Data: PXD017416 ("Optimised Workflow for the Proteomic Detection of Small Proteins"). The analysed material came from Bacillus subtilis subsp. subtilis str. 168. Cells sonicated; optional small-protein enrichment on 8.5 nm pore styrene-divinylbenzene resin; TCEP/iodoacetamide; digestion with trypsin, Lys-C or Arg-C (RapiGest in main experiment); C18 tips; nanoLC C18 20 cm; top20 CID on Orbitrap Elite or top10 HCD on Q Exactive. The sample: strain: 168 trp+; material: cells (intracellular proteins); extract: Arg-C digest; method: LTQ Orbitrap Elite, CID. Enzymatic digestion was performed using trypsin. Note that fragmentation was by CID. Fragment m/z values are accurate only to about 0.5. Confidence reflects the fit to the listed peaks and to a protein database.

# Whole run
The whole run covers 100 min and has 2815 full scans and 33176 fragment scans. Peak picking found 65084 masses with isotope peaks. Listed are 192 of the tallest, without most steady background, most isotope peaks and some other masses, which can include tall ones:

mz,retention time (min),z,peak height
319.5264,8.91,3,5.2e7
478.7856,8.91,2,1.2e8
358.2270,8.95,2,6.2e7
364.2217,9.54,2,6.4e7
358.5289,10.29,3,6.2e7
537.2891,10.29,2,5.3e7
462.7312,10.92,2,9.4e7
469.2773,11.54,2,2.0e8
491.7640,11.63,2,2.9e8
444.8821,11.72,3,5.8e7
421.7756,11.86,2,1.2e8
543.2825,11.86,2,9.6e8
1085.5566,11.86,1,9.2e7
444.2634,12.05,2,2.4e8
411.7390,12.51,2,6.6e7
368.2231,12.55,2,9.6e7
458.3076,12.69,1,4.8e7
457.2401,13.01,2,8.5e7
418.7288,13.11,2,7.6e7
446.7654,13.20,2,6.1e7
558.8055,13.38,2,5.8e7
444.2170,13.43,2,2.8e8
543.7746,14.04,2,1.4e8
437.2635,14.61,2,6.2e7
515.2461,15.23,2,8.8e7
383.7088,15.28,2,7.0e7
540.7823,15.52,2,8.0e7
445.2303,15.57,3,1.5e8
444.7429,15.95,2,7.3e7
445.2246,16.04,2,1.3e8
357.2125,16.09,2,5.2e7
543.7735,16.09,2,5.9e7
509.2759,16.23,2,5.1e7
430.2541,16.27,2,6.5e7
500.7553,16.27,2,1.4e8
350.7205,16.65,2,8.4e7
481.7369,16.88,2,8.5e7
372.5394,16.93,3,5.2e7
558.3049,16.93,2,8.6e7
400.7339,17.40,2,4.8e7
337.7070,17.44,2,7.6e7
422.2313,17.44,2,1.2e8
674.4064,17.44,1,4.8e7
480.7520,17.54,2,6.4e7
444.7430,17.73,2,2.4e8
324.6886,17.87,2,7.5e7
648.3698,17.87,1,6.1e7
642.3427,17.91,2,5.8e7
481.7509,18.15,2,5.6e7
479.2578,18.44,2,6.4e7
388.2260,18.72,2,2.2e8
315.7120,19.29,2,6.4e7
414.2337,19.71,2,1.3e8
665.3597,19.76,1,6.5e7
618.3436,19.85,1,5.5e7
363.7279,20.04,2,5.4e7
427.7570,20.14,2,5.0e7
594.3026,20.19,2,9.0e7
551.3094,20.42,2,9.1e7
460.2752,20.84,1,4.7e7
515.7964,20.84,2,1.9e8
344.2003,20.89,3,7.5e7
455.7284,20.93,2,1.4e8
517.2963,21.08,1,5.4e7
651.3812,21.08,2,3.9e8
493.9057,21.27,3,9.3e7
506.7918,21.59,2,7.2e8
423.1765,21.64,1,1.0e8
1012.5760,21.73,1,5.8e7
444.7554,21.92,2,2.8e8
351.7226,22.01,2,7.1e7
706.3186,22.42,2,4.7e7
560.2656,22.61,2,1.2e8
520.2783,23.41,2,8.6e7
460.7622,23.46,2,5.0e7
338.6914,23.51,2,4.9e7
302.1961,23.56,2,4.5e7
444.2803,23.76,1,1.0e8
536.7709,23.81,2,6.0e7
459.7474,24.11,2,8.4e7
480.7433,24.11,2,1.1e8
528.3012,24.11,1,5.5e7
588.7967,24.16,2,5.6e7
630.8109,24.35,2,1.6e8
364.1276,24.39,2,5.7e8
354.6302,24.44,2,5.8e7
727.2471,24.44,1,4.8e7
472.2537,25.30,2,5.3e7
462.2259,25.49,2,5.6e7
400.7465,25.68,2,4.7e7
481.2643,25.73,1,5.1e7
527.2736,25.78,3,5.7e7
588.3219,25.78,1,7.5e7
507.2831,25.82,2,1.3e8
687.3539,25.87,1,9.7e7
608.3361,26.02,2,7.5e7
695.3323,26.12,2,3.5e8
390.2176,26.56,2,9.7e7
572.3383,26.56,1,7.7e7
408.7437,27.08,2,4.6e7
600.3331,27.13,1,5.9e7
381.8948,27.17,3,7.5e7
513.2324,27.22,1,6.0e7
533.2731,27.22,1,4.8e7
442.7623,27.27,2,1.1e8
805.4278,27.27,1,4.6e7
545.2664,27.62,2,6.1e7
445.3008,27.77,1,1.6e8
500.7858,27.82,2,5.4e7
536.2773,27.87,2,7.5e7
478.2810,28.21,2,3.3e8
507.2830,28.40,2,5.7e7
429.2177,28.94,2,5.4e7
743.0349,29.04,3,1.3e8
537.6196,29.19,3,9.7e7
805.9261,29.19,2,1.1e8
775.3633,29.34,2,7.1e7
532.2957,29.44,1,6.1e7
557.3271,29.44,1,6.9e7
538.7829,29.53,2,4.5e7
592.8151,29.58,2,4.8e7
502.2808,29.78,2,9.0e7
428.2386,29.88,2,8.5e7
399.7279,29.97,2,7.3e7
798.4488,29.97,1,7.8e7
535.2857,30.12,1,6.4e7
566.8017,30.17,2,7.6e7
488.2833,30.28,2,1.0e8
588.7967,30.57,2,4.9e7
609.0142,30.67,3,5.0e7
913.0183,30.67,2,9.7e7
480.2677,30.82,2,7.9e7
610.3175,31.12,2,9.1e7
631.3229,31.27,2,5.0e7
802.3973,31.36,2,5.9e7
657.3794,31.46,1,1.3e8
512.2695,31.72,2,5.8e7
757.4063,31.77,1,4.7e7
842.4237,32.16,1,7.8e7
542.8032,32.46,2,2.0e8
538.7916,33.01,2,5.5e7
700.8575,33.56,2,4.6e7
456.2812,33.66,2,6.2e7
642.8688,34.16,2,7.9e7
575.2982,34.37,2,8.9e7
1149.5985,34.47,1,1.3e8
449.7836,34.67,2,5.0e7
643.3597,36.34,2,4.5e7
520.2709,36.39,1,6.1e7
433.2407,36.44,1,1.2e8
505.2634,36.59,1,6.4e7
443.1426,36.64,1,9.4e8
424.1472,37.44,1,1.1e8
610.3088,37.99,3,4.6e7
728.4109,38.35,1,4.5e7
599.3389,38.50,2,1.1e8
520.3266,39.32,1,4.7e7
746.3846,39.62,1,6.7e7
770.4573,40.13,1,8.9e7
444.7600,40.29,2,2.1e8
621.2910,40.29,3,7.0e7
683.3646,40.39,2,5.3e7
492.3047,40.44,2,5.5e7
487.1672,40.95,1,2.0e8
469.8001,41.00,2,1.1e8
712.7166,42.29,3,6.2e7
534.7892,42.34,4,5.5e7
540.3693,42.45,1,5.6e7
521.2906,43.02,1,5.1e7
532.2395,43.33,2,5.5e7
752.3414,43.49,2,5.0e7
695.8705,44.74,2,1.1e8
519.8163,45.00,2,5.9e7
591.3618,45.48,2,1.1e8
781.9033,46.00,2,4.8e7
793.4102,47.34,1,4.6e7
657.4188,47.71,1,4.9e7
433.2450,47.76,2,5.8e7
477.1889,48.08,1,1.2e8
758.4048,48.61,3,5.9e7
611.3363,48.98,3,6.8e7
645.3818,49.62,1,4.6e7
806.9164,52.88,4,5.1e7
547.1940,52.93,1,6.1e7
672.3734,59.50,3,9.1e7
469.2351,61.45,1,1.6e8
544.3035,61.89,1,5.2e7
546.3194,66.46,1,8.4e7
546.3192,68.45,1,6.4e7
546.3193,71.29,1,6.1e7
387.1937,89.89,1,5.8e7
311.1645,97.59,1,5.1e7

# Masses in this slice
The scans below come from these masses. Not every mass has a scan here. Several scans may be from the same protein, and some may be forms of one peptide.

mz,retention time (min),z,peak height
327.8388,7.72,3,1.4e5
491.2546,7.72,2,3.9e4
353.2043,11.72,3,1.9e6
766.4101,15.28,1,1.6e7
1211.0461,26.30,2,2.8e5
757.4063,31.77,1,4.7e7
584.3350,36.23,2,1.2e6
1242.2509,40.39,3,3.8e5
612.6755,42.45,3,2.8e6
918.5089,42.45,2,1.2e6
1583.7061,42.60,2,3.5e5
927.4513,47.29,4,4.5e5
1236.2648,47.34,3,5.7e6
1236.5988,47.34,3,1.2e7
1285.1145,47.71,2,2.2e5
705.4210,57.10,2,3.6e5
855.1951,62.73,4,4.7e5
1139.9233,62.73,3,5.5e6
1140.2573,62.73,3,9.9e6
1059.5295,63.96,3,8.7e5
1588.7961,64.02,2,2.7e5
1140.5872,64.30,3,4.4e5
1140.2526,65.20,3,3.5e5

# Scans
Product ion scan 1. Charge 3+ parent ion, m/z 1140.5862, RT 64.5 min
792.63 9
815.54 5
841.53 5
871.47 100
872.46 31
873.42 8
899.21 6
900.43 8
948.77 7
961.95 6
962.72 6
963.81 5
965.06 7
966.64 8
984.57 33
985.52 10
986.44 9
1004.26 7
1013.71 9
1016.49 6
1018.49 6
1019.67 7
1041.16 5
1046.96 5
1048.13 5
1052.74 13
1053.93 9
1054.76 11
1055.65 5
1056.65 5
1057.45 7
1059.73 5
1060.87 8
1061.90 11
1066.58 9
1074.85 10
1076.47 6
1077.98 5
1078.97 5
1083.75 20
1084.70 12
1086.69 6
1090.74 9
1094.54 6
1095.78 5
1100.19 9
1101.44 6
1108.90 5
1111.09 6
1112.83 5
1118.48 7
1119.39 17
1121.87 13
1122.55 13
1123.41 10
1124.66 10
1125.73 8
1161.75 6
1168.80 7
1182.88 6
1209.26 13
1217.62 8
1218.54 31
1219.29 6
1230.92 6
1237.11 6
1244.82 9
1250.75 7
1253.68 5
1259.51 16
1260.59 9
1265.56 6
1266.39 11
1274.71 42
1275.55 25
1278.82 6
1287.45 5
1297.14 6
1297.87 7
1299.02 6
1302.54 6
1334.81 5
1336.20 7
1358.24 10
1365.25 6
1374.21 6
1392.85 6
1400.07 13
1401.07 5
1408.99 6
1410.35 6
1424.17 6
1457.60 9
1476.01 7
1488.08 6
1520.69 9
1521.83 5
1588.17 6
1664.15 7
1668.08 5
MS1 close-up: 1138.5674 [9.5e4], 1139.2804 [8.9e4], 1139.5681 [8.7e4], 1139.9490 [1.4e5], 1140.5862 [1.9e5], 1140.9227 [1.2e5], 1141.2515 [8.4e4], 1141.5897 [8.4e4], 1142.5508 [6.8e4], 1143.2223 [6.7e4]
Assignments: 792.63 is b7, 871.47 is y8, 872.46 is y8 isotope, 962.72 is b9, 966.64 is y9-H2O, 984.57 is y9, 985.52 is y9 isotope, 1052.74 is b19-H2O(2+), 1061.90 is b10 or b19(2+), 1066.58 is y10-NH3, 1083.75 is y10, 1084.70 is y10 isotope, 1119.39 is b20(2+), 1182.88 is y11, 1209.26 is b22-H2O(2+), 1218.54 is b22(2+), 1274.71 is b23(2+), 1297.87 is y12, 1299.02 is y12 isotope, 1668.08 is b15
What it could be:
1. KLNIPIIGIVDTN(+0.98)C(+57.02)DPDEIDVVIPANDDAIR via the M+1 peak - 90%

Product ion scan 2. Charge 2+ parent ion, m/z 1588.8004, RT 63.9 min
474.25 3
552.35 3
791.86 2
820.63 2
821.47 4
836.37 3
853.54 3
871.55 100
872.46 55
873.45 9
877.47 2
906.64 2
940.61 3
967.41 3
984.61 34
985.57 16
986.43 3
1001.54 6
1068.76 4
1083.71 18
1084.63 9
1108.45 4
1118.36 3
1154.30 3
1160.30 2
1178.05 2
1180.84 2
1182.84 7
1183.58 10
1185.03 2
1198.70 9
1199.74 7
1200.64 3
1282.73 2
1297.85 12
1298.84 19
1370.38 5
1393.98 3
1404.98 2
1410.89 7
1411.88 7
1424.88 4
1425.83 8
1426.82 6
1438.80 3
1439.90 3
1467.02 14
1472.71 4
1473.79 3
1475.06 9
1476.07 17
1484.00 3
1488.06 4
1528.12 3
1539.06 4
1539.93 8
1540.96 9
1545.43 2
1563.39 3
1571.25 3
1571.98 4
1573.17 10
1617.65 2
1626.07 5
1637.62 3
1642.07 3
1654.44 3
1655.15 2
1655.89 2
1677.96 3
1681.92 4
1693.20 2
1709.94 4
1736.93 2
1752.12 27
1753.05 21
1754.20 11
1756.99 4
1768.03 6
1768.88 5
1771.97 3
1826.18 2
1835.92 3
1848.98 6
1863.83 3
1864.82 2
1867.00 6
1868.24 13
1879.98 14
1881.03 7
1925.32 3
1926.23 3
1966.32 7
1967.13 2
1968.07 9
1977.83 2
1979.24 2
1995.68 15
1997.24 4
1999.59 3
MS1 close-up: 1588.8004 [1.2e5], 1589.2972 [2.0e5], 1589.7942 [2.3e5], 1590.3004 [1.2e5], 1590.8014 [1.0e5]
Assignments: 474.25 is y4, 820.63 is b8, 853.54 is y8-H2O, 871.55 is y8, 872.46 is y8 isotope, 984.61 is y9, 985.57 is y9 isotope, 1083.71 is y10, 1084.63 is y10 isotope, 1182.84 is y11, 1282.73 is a12, 1297.85 is y12, 1370.38 is y25(2+), 1410.89 is y13, 1411.88 is y13 isotope, 1425.83 is b13, 1539.93 is y14, 1540.96 is y14 isotope, 1752.12 is y16, 1753.05 is y16 isotope, 1848.98 is y17-H2O, 1867.00 is y17, 1879.98 is b17, 1881.03 is b17 isotope
What it could be:
1. NIPIIGIVDTNC(+57.02)DPDEIDVVIPANDDAIR - 99%

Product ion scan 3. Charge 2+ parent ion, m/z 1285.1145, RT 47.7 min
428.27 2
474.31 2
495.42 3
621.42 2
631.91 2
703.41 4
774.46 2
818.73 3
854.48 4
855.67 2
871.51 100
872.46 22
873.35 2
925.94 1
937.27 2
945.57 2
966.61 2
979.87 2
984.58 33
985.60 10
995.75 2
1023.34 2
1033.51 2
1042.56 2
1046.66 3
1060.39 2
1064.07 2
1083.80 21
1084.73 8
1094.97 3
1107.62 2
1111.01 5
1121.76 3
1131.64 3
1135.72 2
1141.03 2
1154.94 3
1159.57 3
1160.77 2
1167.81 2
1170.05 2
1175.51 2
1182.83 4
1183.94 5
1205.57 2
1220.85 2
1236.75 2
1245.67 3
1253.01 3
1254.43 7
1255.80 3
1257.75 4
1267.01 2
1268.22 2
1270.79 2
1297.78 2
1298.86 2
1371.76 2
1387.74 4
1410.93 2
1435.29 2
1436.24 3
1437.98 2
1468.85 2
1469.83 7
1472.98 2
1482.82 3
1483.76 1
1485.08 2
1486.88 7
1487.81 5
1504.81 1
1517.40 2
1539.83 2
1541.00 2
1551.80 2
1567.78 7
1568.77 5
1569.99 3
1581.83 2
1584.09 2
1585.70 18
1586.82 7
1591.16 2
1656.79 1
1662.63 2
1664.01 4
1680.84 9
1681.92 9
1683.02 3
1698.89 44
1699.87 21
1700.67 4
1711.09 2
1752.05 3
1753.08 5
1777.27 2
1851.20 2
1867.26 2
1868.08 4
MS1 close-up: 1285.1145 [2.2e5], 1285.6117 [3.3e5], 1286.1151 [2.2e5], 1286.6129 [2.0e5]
Against scan 2, the neutral mass is about 607.37 Da lighter. The peaks in common include that scan's y4, y8, y9, y10, y11, y13 and y16.
Assignments: 474.31 is y4, 774.46 is y7, 854.48 is y8-NH3, 855.67 is y8-NH3 isotope, 871.51 is y8, 872.46 is y8 isotope, 966.61 is y9-H2O, 984.58 is y9, 985.60 is y9 isotope, 1083.80 is y10, 1084.73 is y10 isotope, 1121.76 is y20(2+), 1131.64 is a10, 1159.57 is b10, 1182.83 is y11, 1387.74 is b12, 1410.93 is y13, 1469.83 is b13-NH3, 1486.88 is b13, 1487.81 is b13 isotope, 1567.78 is b14-H2O, 1585.70 is b14, 1586.82 is b14 isotope, 1680.84 is b15-H2O, 1698.89 is b15, 1699.87 is b15 isotope, 1752.05 is y16
What it could be:
1. IVDTNC(+57.02)DPDEIDVVIPANDDAIR - 99%

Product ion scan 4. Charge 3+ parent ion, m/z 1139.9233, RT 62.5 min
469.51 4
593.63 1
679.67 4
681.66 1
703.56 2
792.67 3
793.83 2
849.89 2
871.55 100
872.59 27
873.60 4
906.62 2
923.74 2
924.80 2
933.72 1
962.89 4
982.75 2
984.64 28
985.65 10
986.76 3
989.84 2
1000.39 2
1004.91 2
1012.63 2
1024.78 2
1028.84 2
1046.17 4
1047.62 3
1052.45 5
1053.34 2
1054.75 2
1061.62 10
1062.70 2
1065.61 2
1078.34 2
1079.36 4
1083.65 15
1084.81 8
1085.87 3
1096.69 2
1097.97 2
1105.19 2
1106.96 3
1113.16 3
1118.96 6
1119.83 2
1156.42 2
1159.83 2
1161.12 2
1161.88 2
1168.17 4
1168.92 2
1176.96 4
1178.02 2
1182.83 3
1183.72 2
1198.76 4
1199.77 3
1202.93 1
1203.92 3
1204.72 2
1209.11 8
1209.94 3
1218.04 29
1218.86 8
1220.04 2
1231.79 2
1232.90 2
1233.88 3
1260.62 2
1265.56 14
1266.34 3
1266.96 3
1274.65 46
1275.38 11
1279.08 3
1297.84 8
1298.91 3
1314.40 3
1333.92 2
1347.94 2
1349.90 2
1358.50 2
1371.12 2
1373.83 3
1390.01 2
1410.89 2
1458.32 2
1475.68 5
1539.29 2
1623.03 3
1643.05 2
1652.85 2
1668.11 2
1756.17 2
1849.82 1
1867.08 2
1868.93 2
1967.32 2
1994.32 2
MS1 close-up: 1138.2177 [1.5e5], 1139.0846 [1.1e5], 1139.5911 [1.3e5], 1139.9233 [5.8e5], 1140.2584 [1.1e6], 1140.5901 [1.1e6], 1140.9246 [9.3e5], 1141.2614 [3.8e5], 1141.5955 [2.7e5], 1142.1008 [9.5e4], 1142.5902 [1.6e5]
Relative to scan 2, this peptide measures about 241.16 Da heavier. The peaks in common include that scan's y8, y9, y10, y11, y12, y13 and y17.
Assignments: 469.51 is b4, 679.67 is b6, 703.56 is y6, 792.67 is b7, 793.83 is b7 isotope, 871.55 is y8, 872.59 is y8 isotope, 962.89 is b9, 984.64 is y9, 985.65 is y9 isotope, 1083.65 is y10, 1084.81 is y10 isotope, 1118.96 is b20(2+), 1168.17 is b21(2+), 1176.96 is b11, 1178.02 is b11 isotope, 1182.83 is y11, 1183.72 is y11 isotope, 1209.11 is b22-H2O(2+), 1218.04 is b22(2+), 1265.56 is b23-H2O(2+), 1274.65 is b23(2+), 1297.84 is y12, 1298.91 is y12 isotope, 1358.50 is b25(2+), 1410.89 is y13, 1475.68 is y27(2+), 1867.08 is y17
What it could be:
1. KLNIPIIGIVDTNC(+57.02)DPDEIDVVIPANDDAIR - 99%

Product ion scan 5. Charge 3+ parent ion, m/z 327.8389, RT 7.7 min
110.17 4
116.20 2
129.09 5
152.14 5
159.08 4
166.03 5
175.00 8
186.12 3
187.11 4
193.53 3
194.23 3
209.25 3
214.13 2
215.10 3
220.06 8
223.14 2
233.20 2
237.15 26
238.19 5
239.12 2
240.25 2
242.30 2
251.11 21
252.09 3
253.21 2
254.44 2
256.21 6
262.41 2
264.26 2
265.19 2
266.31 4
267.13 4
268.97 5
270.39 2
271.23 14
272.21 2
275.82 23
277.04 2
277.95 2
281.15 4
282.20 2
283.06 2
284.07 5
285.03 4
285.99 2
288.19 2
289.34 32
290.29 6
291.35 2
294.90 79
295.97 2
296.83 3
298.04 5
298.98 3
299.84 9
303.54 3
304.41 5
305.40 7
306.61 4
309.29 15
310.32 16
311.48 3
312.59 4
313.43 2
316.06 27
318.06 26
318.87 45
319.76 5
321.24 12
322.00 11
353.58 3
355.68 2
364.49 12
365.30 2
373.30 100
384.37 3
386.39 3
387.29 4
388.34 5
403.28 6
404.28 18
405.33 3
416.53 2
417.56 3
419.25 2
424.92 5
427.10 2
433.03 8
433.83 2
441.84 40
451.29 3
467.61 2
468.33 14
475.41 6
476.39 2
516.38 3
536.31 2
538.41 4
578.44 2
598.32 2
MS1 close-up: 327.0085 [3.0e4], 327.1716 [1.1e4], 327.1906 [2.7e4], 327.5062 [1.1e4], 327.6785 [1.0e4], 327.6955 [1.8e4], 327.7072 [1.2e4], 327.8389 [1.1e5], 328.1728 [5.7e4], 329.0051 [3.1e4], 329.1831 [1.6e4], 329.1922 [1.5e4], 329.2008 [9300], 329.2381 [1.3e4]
Assignments: 237.15 is b2, 271.23 is y4(2+), 294.90 is y7(3+), 299.84 is y5(2+), 373.30 is y6(2+), 404.28 is y3 or b7(2+), 441.84 is y7(2+), 598.32 is y5
What it could be:
1. VHFGHQTR - 99%

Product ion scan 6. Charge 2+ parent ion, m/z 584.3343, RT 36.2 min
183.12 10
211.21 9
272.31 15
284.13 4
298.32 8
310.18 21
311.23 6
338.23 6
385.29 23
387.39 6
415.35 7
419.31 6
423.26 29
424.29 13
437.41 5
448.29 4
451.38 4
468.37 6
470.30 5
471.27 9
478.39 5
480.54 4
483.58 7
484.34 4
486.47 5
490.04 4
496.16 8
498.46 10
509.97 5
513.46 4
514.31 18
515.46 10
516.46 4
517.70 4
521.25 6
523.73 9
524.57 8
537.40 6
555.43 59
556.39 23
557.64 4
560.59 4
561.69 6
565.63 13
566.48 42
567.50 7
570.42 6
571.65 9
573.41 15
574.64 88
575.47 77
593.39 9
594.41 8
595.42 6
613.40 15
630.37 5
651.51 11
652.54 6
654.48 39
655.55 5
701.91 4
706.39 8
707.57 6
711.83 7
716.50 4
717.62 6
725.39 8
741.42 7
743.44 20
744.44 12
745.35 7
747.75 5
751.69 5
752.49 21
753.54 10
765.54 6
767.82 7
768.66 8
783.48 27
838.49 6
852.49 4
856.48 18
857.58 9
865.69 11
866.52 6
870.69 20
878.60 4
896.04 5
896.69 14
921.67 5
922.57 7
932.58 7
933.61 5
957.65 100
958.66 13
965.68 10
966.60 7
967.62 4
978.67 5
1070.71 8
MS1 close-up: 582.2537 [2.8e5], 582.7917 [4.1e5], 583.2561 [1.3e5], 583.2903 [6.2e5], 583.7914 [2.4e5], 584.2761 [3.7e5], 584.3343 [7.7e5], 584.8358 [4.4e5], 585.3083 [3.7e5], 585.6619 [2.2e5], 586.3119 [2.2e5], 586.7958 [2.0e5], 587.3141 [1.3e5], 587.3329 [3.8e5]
Assignments: 183.12 is a2, 211.21 is b2, 272.31 is y2, 298.32 is b3, 385.29 is b4 or y3, 498.46 is y4, 514.31 is b5, 537.40 is y5-H2O, 555.43 is y5, 556.39 is y5 isotope, 613.40 is b6, 654.48 is y6, 655.55 is y6 isotope, 783.48 is b8 or y7, 852.49 is y8-H2O, 870.69 is y8, 878.60 is b9-H2O, 896.69 is b9, 957.65 is y9, 958.66 is y9 isotope, 965.68 is a10, 1070.71 is y10
What it could be:
1. PLSSEVGLLPR - 99%

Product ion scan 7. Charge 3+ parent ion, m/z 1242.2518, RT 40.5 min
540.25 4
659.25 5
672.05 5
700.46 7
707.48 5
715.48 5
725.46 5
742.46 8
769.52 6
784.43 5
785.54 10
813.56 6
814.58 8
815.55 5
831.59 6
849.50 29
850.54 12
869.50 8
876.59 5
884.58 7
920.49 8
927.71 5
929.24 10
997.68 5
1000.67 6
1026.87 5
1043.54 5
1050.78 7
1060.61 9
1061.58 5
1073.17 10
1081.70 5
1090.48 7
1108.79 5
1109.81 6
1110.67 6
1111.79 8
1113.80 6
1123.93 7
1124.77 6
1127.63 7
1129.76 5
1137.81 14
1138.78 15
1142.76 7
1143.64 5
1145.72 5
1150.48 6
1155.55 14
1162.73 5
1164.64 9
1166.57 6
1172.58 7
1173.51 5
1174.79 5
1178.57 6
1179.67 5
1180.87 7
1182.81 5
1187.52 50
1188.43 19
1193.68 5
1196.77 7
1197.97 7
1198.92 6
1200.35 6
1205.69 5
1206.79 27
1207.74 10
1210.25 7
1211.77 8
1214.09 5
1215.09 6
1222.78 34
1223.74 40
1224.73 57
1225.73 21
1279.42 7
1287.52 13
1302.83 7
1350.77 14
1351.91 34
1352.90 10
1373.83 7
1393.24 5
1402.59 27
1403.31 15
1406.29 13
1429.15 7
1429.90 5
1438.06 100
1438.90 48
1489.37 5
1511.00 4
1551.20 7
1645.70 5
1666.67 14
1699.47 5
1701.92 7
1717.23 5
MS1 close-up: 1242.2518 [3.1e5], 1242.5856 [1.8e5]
Assignments: 849.50 is y8, 850.54 is y8 isotope, 876.59 is b8, 920.49 is y9, 1043.54 is b10-NH3, 1060.61 is b10, 1061.58 is b10 isotope, 1137.81 is b21(2+), 1150.48 is y11, 1155.55 is b11-H2O, 1187.52 is b22(2+), 1211.77 is y23(2+), 1222.78 is b23(2+), 1287.52 is b24(2+), 1302.83 is b12, 1350.77 is y13, 1351.91 is b25(2+), 1373.83 is b13, 1402.59 is b26(2+), 1438.06 is b27(2+), 1551.20 is b29(2+), 1666.67 is b31(2+)
What it could be:
1. LLTSKM(+15.99)ADAILEAKQ(+0.98)GEEEAEVAEETAPETETTTA via the M+1 peak - 90%

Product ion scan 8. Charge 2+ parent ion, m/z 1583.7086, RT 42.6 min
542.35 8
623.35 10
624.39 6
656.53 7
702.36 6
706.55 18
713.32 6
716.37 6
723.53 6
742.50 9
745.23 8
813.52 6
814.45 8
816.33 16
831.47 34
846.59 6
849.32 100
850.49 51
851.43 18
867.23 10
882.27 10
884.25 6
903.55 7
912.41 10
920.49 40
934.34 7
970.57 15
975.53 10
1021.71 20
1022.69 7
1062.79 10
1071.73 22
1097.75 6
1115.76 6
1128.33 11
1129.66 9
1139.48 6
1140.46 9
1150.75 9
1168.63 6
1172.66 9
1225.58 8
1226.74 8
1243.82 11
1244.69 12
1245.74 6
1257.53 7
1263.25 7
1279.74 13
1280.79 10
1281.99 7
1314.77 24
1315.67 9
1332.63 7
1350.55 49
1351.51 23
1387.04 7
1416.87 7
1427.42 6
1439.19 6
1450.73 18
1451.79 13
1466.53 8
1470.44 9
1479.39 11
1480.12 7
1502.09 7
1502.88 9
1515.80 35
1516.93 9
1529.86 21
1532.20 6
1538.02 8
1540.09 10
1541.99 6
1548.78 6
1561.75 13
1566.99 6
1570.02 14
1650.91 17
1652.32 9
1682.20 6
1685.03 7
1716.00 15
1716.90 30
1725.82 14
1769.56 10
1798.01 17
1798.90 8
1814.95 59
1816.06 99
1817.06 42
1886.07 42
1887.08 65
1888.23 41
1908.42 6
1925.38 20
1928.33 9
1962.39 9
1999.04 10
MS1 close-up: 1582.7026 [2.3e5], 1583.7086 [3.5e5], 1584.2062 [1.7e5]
Assignments: 623.35 is y6, 716.37 is a7, 831.47 is y8-H2O, 849.32 is y8, 850.49 is y8 isotope, 920.49 is y9, 1021.71 is y10, 1022.69 is y10 isotope, 1071.73 is b10, 1150.75 is y11, 1257.53 is b12, 1279.74 is y12, 1280.79 is y12 isotope, 1332.63 is y13-H2O, 1350.55 is y13, 1351.51 is y13 isotope, 1515.80 is b14, 1516.93 is b14 isotope, 1716.00 is b16, 1798.01 is b17-NH3, 1798.90 is b17-NH3 isotope, 1814.95 is b17, 1886.07 is b18
What it could be:
1. MADAILEAKQGEEEAEVAEETAPETETTTA via the M+2 peak - 95%

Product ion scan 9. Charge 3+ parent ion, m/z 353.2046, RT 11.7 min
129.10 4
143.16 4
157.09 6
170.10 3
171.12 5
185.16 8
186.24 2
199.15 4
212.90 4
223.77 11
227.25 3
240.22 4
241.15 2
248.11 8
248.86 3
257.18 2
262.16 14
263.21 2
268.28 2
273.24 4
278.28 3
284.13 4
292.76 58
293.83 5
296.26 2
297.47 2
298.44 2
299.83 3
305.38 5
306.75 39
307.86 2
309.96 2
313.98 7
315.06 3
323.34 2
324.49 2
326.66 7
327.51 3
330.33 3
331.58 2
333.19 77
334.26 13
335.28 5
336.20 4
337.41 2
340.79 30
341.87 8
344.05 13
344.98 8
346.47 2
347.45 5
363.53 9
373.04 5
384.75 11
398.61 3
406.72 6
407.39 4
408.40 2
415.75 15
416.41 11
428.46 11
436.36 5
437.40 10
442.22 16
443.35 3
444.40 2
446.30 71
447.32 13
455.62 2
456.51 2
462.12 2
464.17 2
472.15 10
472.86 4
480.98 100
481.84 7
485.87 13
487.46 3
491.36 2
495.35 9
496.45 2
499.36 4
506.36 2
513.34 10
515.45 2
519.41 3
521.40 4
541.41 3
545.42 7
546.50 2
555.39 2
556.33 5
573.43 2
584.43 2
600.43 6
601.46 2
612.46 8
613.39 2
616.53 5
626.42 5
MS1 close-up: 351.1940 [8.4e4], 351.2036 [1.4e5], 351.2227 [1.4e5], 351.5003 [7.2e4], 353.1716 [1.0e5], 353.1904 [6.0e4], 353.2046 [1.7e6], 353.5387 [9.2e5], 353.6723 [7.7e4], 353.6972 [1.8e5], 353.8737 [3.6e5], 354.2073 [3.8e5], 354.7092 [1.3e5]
Assignments: 185.16 is b2, 223.77 is y4(2+), 248.11 is b5-H2O(2+), 262.16 is y2, 306.75 is b6(2+), 333.19 is y3, 363.53 is b7(2+), 437.40 is y8(2+), 442.22 is b4, 443.35 is b4 isotope, 446.30 is y4, 447.32 is y4 isotope, 480.98 is y9(2+), 513.34 is b5, 545.42 is y5, 546.50 is y5 isotope, 612.46 is b6, 613.39 is b6 isotope
What it could be:
1. PSEKAVLASR - 99%

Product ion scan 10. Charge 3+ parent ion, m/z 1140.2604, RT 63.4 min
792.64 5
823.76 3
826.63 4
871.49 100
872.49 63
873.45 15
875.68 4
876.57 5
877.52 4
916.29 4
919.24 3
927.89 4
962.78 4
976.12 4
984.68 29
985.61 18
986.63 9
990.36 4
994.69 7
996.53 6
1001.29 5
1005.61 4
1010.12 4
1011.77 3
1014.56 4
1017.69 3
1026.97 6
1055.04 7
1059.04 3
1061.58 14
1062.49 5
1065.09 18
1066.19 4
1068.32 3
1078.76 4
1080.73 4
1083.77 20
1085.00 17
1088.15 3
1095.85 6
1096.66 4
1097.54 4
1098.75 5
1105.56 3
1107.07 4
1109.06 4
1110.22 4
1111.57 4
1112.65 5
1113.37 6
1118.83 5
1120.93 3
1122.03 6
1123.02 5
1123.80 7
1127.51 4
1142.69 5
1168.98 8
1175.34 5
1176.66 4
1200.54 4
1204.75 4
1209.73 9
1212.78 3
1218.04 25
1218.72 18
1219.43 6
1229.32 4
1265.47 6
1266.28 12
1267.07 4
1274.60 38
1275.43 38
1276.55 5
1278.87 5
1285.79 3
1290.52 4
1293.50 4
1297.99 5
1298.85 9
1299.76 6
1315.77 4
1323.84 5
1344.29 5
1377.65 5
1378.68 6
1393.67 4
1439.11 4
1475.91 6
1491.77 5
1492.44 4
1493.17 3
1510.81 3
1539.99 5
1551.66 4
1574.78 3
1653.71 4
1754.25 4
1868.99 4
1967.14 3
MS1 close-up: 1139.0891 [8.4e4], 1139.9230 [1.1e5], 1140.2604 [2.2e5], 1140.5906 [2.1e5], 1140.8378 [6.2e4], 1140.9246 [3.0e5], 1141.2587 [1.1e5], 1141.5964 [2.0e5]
Compared with scan 4, this peptide measures about 1.01 Da heavier. Recurring here: that scan's b7, b9, b22(2+), b23(2+), y8, y9, y10 and y27(2+).
Assignments: 792.64 is b7, 871.49 is y8, 872.49 is y8 isotope, 876.57 is y16(2+), 962.78 is b9, 984.68 is y9, 985.61 is y9 isotope, 1061.58 is b19(2+) or b10, 1083.77 is y10, 1218.04 is b22(2+), 1229.32 is y22(2+), 1274.60 is b23(2+), 1285.79 is y23(2+), 1475.91 is y27(2+), 1539.99 is y14
What it could be:
1. KLNIPIIGIVDTN(+0.98)C(+57.02)DPDEIDVVIPANDDAIR - 65%

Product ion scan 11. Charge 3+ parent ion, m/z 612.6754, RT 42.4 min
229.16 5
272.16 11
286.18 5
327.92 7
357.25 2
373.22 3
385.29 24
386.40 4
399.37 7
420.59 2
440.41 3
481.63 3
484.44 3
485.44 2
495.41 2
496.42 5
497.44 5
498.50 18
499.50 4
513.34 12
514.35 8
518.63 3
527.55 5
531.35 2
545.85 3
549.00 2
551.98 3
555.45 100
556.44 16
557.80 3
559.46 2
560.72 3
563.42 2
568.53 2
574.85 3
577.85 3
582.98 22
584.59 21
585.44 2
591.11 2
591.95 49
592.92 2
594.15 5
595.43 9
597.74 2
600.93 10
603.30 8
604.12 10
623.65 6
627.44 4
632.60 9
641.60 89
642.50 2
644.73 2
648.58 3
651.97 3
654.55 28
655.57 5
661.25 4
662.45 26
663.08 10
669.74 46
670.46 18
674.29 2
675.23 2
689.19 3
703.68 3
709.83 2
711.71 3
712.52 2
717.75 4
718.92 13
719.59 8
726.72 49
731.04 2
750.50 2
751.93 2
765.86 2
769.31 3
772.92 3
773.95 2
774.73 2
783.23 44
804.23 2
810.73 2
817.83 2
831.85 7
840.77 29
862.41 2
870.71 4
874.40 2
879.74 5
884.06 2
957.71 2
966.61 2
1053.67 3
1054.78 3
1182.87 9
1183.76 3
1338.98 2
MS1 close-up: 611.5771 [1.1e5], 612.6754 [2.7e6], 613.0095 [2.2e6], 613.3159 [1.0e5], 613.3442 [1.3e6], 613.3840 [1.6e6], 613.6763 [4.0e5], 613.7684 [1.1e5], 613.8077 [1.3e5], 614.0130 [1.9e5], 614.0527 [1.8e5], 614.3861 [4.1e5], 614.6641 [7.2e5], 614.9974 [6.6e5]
Relative to scan 6, this peptide measures about 668.35 Da heavier. The peaks in common include that scan's y4, y5, y6 and y8. Moved by the same mass: scan 6's b2 to 879.74 (b8 here), b3 to 966.61 (b9 here), b5 to 1182.87 (b11 here).
Assignments: 272.16 is y2 or b3, 385.29 is y3, 386.40 is y3 isotope, 440.41 is b8(2+), 498.50 is y4, 499.50 is y4 isotope, 513.34 is b5, 555.45 is y5, 556.44 is y5 isotope, 582.98 is b11-H2O(2+), 584.59 is y11(2+), 591.95 is b11(2+), 632.60 is b12-H2O(2+), 641.60 is b12(2+), 654.55 is y6, 655.57 is y6 isotope, 662.45 is y12(2+), 669.74 is b13(2+), 718.92 is y13(2+), 726.72 is b14(2+), 783.23 is y14(2+) or b15(2+), 840.77 is y15(2+), 870.71 is y8, 879.74 is b8, 966.61 is b9, 1053.67 is b10, 1054.78 is b10 isotope, 1182.87 is b11, 1183.76 is b11 isotope
What it could be:
1. GVDQIRPLSSEVGLLPR - 90%

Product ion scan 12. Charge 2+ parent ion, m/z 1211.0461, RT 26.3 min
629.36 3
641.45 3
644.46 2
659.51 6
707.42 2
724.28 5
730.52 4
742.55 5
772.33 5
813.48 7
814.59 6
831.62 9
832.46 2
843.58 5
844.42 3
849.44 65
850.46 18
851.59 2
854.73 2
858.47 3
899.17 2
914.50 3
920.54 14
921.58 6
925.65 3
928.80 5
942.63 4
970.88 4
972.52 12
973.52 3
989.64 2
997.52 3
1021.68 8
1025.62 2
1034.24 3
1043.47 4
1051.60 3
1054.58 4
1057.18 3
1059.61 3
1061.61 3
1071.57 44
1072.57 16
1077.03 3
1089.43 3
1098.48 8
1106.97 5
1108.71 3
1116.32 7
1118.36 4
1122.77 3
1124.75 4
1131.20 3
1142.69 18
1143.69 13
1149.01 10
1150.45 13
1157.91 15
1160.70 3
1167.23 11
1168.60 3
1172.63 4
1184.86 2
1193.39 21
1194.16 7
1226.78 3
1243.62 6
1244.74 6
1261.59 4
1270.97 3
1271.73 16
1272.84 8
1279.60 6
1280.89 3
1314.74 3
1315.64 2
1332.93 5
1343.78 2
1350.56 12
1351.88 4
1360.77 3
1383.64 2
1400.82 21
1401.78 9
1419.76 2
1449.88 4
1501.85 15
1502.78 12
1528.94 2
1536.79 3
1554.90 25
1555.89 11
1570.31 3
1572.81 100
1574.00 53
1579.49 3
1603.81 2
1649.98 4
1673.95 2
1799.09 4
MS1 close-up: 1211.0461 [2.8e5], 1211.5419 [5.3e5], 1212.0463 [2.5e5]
Assignments: 772.33 is b7, 831.62 is y8-H2O, 832.46 is y8-H2O isotope, 843.58 is b8, 844.42 is b8 isotope, 849.44 is y8, 850.46 is y8 isotope, 920.54 is y9, 921.58 is y9 isotope, 972.52 is b9, 973.52 is b9 isotope, 1021.68 is y10, 1054.58 is b10-NH3, 1071.57 is b10, 1072.57 is b10 isotope, 1124.75 is b11-H2O, 1142.69 is b11, 1143.69 is b11 isotope, 1150.45 is y11, 1261.59 is y12-H2O, 1271.73 is b12, 1272.84 is b12 isotope, 1279.60 is y12, 1350.56 is y13, 1383.64 is b13-NH3, 1400.82 is b13, 1401.78 is b13 isotope, 1449.88 is y14, 1501.85 is b14, 1502.78 is b14 isotope, 1554.90 is b15-H2O, 1555.89 is b15-H2O isotope, 1572.81 is b15, 1574.00 is b15 isotope, 1649.98 is y16, 1799.09 is b17
What it could be:
1. AKQGEEEAEVAEETAPETETTTA - 99%

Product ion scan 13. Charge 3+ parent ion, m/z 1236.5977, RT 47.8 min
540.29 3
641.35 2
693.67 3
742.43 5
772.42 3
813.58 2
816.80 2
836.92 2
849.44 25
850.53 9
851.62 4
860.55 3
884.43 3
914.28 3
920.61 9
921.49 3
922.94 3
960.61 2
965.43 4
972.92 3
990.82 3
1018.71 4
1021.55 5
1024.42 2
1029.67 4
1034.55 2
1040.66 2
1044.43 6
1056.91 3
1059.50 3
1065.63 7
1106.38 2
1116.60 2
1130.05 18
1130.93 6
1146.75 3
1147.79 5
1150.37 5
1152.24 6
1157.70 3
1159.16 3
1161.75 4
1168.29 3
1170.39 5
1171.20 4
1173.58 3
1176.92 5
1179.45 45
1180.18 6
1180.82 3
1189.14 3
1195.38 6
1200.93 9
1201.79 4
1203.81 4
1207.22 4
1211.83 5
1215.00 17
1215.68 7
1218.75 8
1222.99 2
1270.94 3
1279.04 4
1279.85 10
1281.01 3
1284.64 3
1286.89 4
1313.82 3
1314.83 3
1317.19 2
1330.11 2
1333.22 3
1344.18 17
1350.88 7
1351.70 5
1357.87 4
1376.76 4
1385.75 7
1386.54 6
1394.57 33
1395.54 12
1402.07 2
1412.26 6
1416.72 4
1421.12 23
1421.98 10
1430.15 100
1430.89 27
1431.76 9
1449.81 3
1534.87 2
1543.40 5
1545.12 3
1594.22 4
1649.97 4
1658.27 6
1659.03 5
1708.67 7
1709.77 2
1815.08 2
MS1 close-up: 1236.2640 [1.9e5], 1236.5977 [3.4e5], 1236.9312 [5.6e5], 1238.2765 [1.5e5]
Compared with scan 12, this peptide measures about 1286.69 Da heavier. Shared peaks include that scan's y8, y9, y13, y14 and y16.
Assignments: 849.44 is y8, 850.53 is y8 isotope, 860.55 is b8, 920.61 is y9, 921.49 is y9 isotope, 1130.05 is b21(2+), 1179.45 is b22(2+), 1211.83 is y23(2+), 1215.00 is b23(2+), 1279.85 is y12 or b24(2+), 1286.89 is b12, 1344.18 is b25(2+), 1350.88 is y13, 1351.70 is y13 isotope, 1357.87 is b13, 1394.57 is b26(2+), 1430.15 is b27(2+), 1449.81 is y14, 1649.97 is y16
What it could be:
1. LLTSKMADAILEAKQ(+0.98)GEEEAEVAEETAPETETTTA - 90%

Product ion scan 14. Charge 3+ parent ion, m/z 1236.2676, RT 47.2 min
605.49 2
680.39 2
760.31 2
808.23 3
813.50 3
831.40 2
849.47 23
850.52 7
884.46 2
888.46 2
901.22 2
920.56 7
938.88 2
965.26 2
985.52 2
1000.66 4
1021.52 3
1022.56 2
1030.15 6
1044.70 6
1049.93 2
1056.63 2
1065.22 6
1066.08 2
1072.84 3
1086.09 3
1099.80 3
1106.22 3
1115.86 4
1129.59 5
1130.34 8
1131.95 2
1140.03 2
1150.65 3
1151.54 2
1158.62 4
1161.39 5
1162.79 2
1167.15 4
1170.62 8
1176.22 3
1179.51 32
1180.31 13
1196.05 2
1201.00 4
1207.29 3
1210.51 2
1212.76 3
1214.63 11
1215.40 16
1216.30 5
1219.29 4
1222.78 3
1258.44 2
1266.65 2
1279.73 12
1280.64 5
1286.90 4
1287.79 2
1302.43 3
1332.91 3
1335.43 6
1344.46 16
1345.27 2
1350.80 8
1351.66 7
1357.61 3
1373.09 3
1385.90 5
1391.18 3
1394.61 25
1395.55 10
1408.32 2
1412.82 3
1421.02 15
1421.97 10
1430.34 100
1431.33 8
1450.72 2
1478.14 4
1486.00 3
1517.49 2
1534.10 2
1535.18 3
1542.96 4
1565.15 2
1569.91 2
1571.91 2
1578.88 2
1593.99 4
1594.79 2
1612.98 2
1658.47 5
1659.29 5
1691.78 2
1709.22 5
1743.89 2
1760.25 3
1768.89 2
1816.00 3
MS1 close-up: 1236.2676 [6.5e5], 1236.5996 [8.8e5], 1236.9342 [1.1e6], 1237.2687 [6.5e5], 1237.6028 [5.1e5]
Compared with scan 13, this peptide measures about 0.99 Da lighter. Recurring here: scan 13's b12, b22(2+), b23(2+), b26(2+), y8, y9 and y13.
Assignments: 849.47 is y8, 850.52 is y8 isotope, 920.56 is y9, 965.26 is b18(2+), 1021.52 is y10, 1044.70 is b10, 1065.22 is b20(2+), 1150.65 is y11, 1151.54 is y11 isotope, 1179.51 is b22(2+), 1214.63 is b23(2+), 1279.73 is y12, 1280.64 is y12 isotope, 1286.90 is b12, 1287.79 is b12 isotope, 1350.80 is y13, 1351.66 is y13 isotope, 1394.61 is b26(2+), 1421.02 is b27-H2O(2+), 1486.00 is b14, 1517.49 is y29(2+), 1542.96 is b29(2+), 1578.88 is y15
What it could be:
1. LLTSKMADAILEAKQGEEEAEVAEETAPETETTTA - 90%

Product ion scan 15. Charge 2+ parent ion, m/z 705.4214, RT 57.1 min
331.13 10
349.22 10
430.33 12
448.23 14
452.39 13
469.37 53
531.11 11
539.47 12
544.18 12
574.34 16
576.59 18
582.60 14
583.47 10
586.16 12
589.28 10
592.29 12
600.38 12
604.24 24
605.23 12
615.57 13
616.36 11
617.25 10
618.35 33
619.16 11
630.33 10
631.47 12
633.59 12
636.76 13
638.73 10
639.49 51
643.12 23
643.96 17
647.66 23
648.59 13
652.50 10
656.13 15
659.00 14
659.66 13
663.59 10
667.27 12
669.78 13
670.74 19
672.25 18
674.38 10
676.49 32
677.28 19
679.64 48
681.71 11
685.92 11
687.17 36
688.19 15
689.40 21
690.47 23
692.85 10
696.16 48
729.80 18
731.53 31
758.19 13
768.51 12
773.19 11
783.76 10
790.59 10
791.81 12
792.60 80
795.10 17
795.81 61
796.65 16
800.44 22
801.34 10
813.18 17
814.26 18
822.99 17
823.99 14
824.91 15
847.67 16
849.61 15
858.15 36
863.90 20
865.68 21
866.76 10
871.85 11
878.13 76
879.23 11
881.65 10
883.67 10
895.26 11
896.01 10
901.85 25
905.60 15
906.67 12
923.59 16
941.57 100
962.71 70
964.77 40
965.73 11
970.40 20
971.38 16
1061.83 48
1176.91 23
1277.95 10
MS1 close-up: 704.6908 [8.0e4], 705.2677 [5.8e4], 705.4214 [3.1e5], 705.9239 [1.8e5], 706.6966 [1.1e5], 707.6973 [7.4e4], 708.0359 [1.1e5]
Relative to scan 4, the neutral mass is about 2007.92 Da lighter. Shared peaks include scan 4's b4, b6, b7 and b9.
Assignments: 349.22 is y3, 448.23 is y4, 452.39 is b4-NH3, 469.37 is b4, 600.38 is y6-H2O, 618.35 is y6, 619.16 is y6 isotope, 639.49 is b12(2+), 679.64 is b6, 696.16 is prec-H2O(2+), 731.53 is y7, 792.60 is b7, 849.61 is b8, 923.59 is y9-H2O, 941.57 is y9, 962.71 is b9, 1061.83 is b10
What it could be:
1. KLNIPIIGIVDTN - 99%

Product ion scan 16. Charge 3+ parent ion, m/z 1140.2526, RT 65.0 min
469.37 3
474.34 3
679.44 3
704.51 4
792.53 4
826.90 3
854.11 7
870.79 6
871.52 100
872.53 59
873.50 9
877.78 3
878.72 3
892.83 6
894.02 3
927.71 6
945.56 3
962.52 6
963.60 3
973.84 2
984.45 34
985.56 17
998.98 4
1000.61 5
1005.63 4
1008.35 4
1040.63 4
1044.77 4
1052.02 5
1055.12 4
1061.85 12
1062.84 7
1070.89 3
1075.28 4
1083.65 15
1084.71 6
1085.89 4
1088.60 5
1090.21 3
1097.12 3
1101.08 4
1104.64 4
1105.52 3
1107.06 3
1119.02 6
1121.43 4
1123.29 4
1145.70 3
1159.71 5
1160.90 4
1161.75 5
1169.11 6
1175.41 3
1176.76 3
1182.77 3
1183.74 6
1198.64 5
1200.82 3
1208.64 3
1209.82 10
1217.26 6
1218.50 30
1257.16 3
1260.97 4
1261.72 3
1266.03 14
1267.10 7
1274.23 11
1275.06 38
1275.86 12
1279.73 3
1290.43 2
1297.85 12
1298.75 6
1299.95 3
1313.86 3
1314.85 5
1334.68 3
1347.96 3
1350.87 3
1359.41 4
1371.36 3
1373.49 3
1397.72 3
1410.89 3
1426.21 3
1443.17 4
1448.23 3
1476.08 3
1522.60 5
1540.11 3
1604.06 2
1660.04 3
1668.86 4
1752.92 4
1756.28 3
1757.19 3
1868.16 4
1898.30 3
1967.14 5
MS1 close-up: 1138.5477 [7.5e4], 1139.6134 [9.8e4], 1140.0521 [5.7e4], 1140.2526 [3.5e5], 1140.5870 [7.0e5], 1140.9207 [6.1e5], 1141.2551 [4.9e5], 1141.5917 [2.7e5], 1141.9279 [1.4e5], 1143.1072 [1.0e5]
Assignments: 469.37 is b4, 474.34 is y4, 679.44 is b6, 792.53 is b7, 871.52 is y8, 872.53 is y8 isotope, 984.45 is y9, 985.56 is y9 isotope, 1044.77 is b10-NH3, 1061.85 is b10, 1062.84 is b10 isotope, 1083.65 is y10, 1084.71 is y10 isotope, 1176.76 is b11, 1182.77 is y11, 1274.23 is b23(2+), 1279.73 is y12-H2O, 1297.85 is y12, 1298.75 is y12 isotope, 1410.89 is y13
What it could be:
1. KLNIPIIGIVDTNC(+57.02)DPDEIDVVIPANDDAIR via the M+1 peak - 30%
2. KLNIPIIGIVDTN(+0.98)C(+57.02)DPDEIDVVIPANDDAIR - 15%

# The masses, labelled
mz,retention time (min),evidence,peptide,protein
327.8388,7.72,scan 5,VHFGHQTR,rpsB
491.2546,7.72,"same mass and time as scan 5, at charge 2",VHFGHQTR,rpsB
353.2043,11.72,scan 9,PSEKAVLASR,pnp
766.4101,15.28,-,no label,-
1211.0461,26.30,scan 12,AKQGEEEAEVAEETAPETETTTA,rpsB
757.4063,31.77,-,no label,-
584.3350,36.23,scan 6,PLSSEVGLLPR,pnp
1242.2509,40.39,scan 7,LLTSKM(+15.99)ADAILEAKQ(+0.98)GEEEAEVAEETAPETETTTA via the M+1 peak,rpsB
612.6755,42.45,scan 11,GVDQIRPLSSEVGLLPR,pnp
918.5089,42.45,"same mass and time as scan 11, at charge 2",GVDQIRPLSSEVGLLPR,pnp
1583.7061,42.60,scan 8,MADAILEAKQGEEEAEVAEETAPETETTTA via the M+2 peak,rpsB
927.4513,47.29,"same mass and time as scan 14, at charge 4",LLTSKMADAILEAKQGEEEAEVAEETAPETETTTA,rpsB
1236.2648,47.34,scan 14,LLTSKMADAILEAKQGEEEAEVAEETAPETETTTA,rpsB
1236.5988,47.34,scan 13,LLTSKMADAILEAKQ(+0.98)GEEEAEVAEETAPETETTTA,rpsB
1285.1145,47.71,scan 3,IVDTNC(+57.02)DPDEIDVVIPANDDAIR,rpsB
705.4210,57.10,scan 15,KLNIPIIGIVDTN,rpsB
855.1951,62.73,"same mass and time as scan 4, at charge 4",KLNIPIIGIVDTNC(+57.02)DPDEIDVVIPANDDAIR,rpsB
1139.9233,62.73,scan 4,KLNIPIIGIVDTNC(+57.02)DPDEIDVVIPANDDAIR,rpsB
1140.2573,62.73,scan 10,KLNIPIIGIVDTN(+0.98)C(+57.02)DPDEIDVVIPANDDAIR (uncertain),"rpsB, if the peptide is right"
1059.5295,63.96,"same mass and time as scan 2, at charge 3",NIPIIGIVDTNC(+57.02)DPDEIDVVIPANDDAIR,rpsB
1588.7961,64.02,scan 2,NIPIIGIVDTNC(+57.02)DPDEIDVVIPANDDAIR,rpsB
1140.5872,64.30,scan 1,KLNIPIIGIVDTN(+0.98)C(+57.02)DPDEIDVVIPANDDAIR via the M+1 peak,rpsB
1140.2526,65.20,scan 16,KLNIPIIGIVDTNC(+57.02)DPDEIDVVIPANDDAIR via the M+1 peak (only a guess),"rpsB, if the peptide is right"

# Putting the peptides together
- Scans 1, 2, 3, 4, 5, 7, 8, 12, 13, 14 and 15: 8 peptides of Small ribosomal subunit protein uS2 (rpsB, P21464). These scans cover residues 14-21, 178-208 and 212-246 of its 246 residues. Scans 10 and 16 may belong here too.
- Scans 6, 9 and 11: 3 peptides of Polyribonucleotide nucleotidyltransferase (pnp, P50849). These scans cover residues 84-93 and 321-337 of its 705 residues.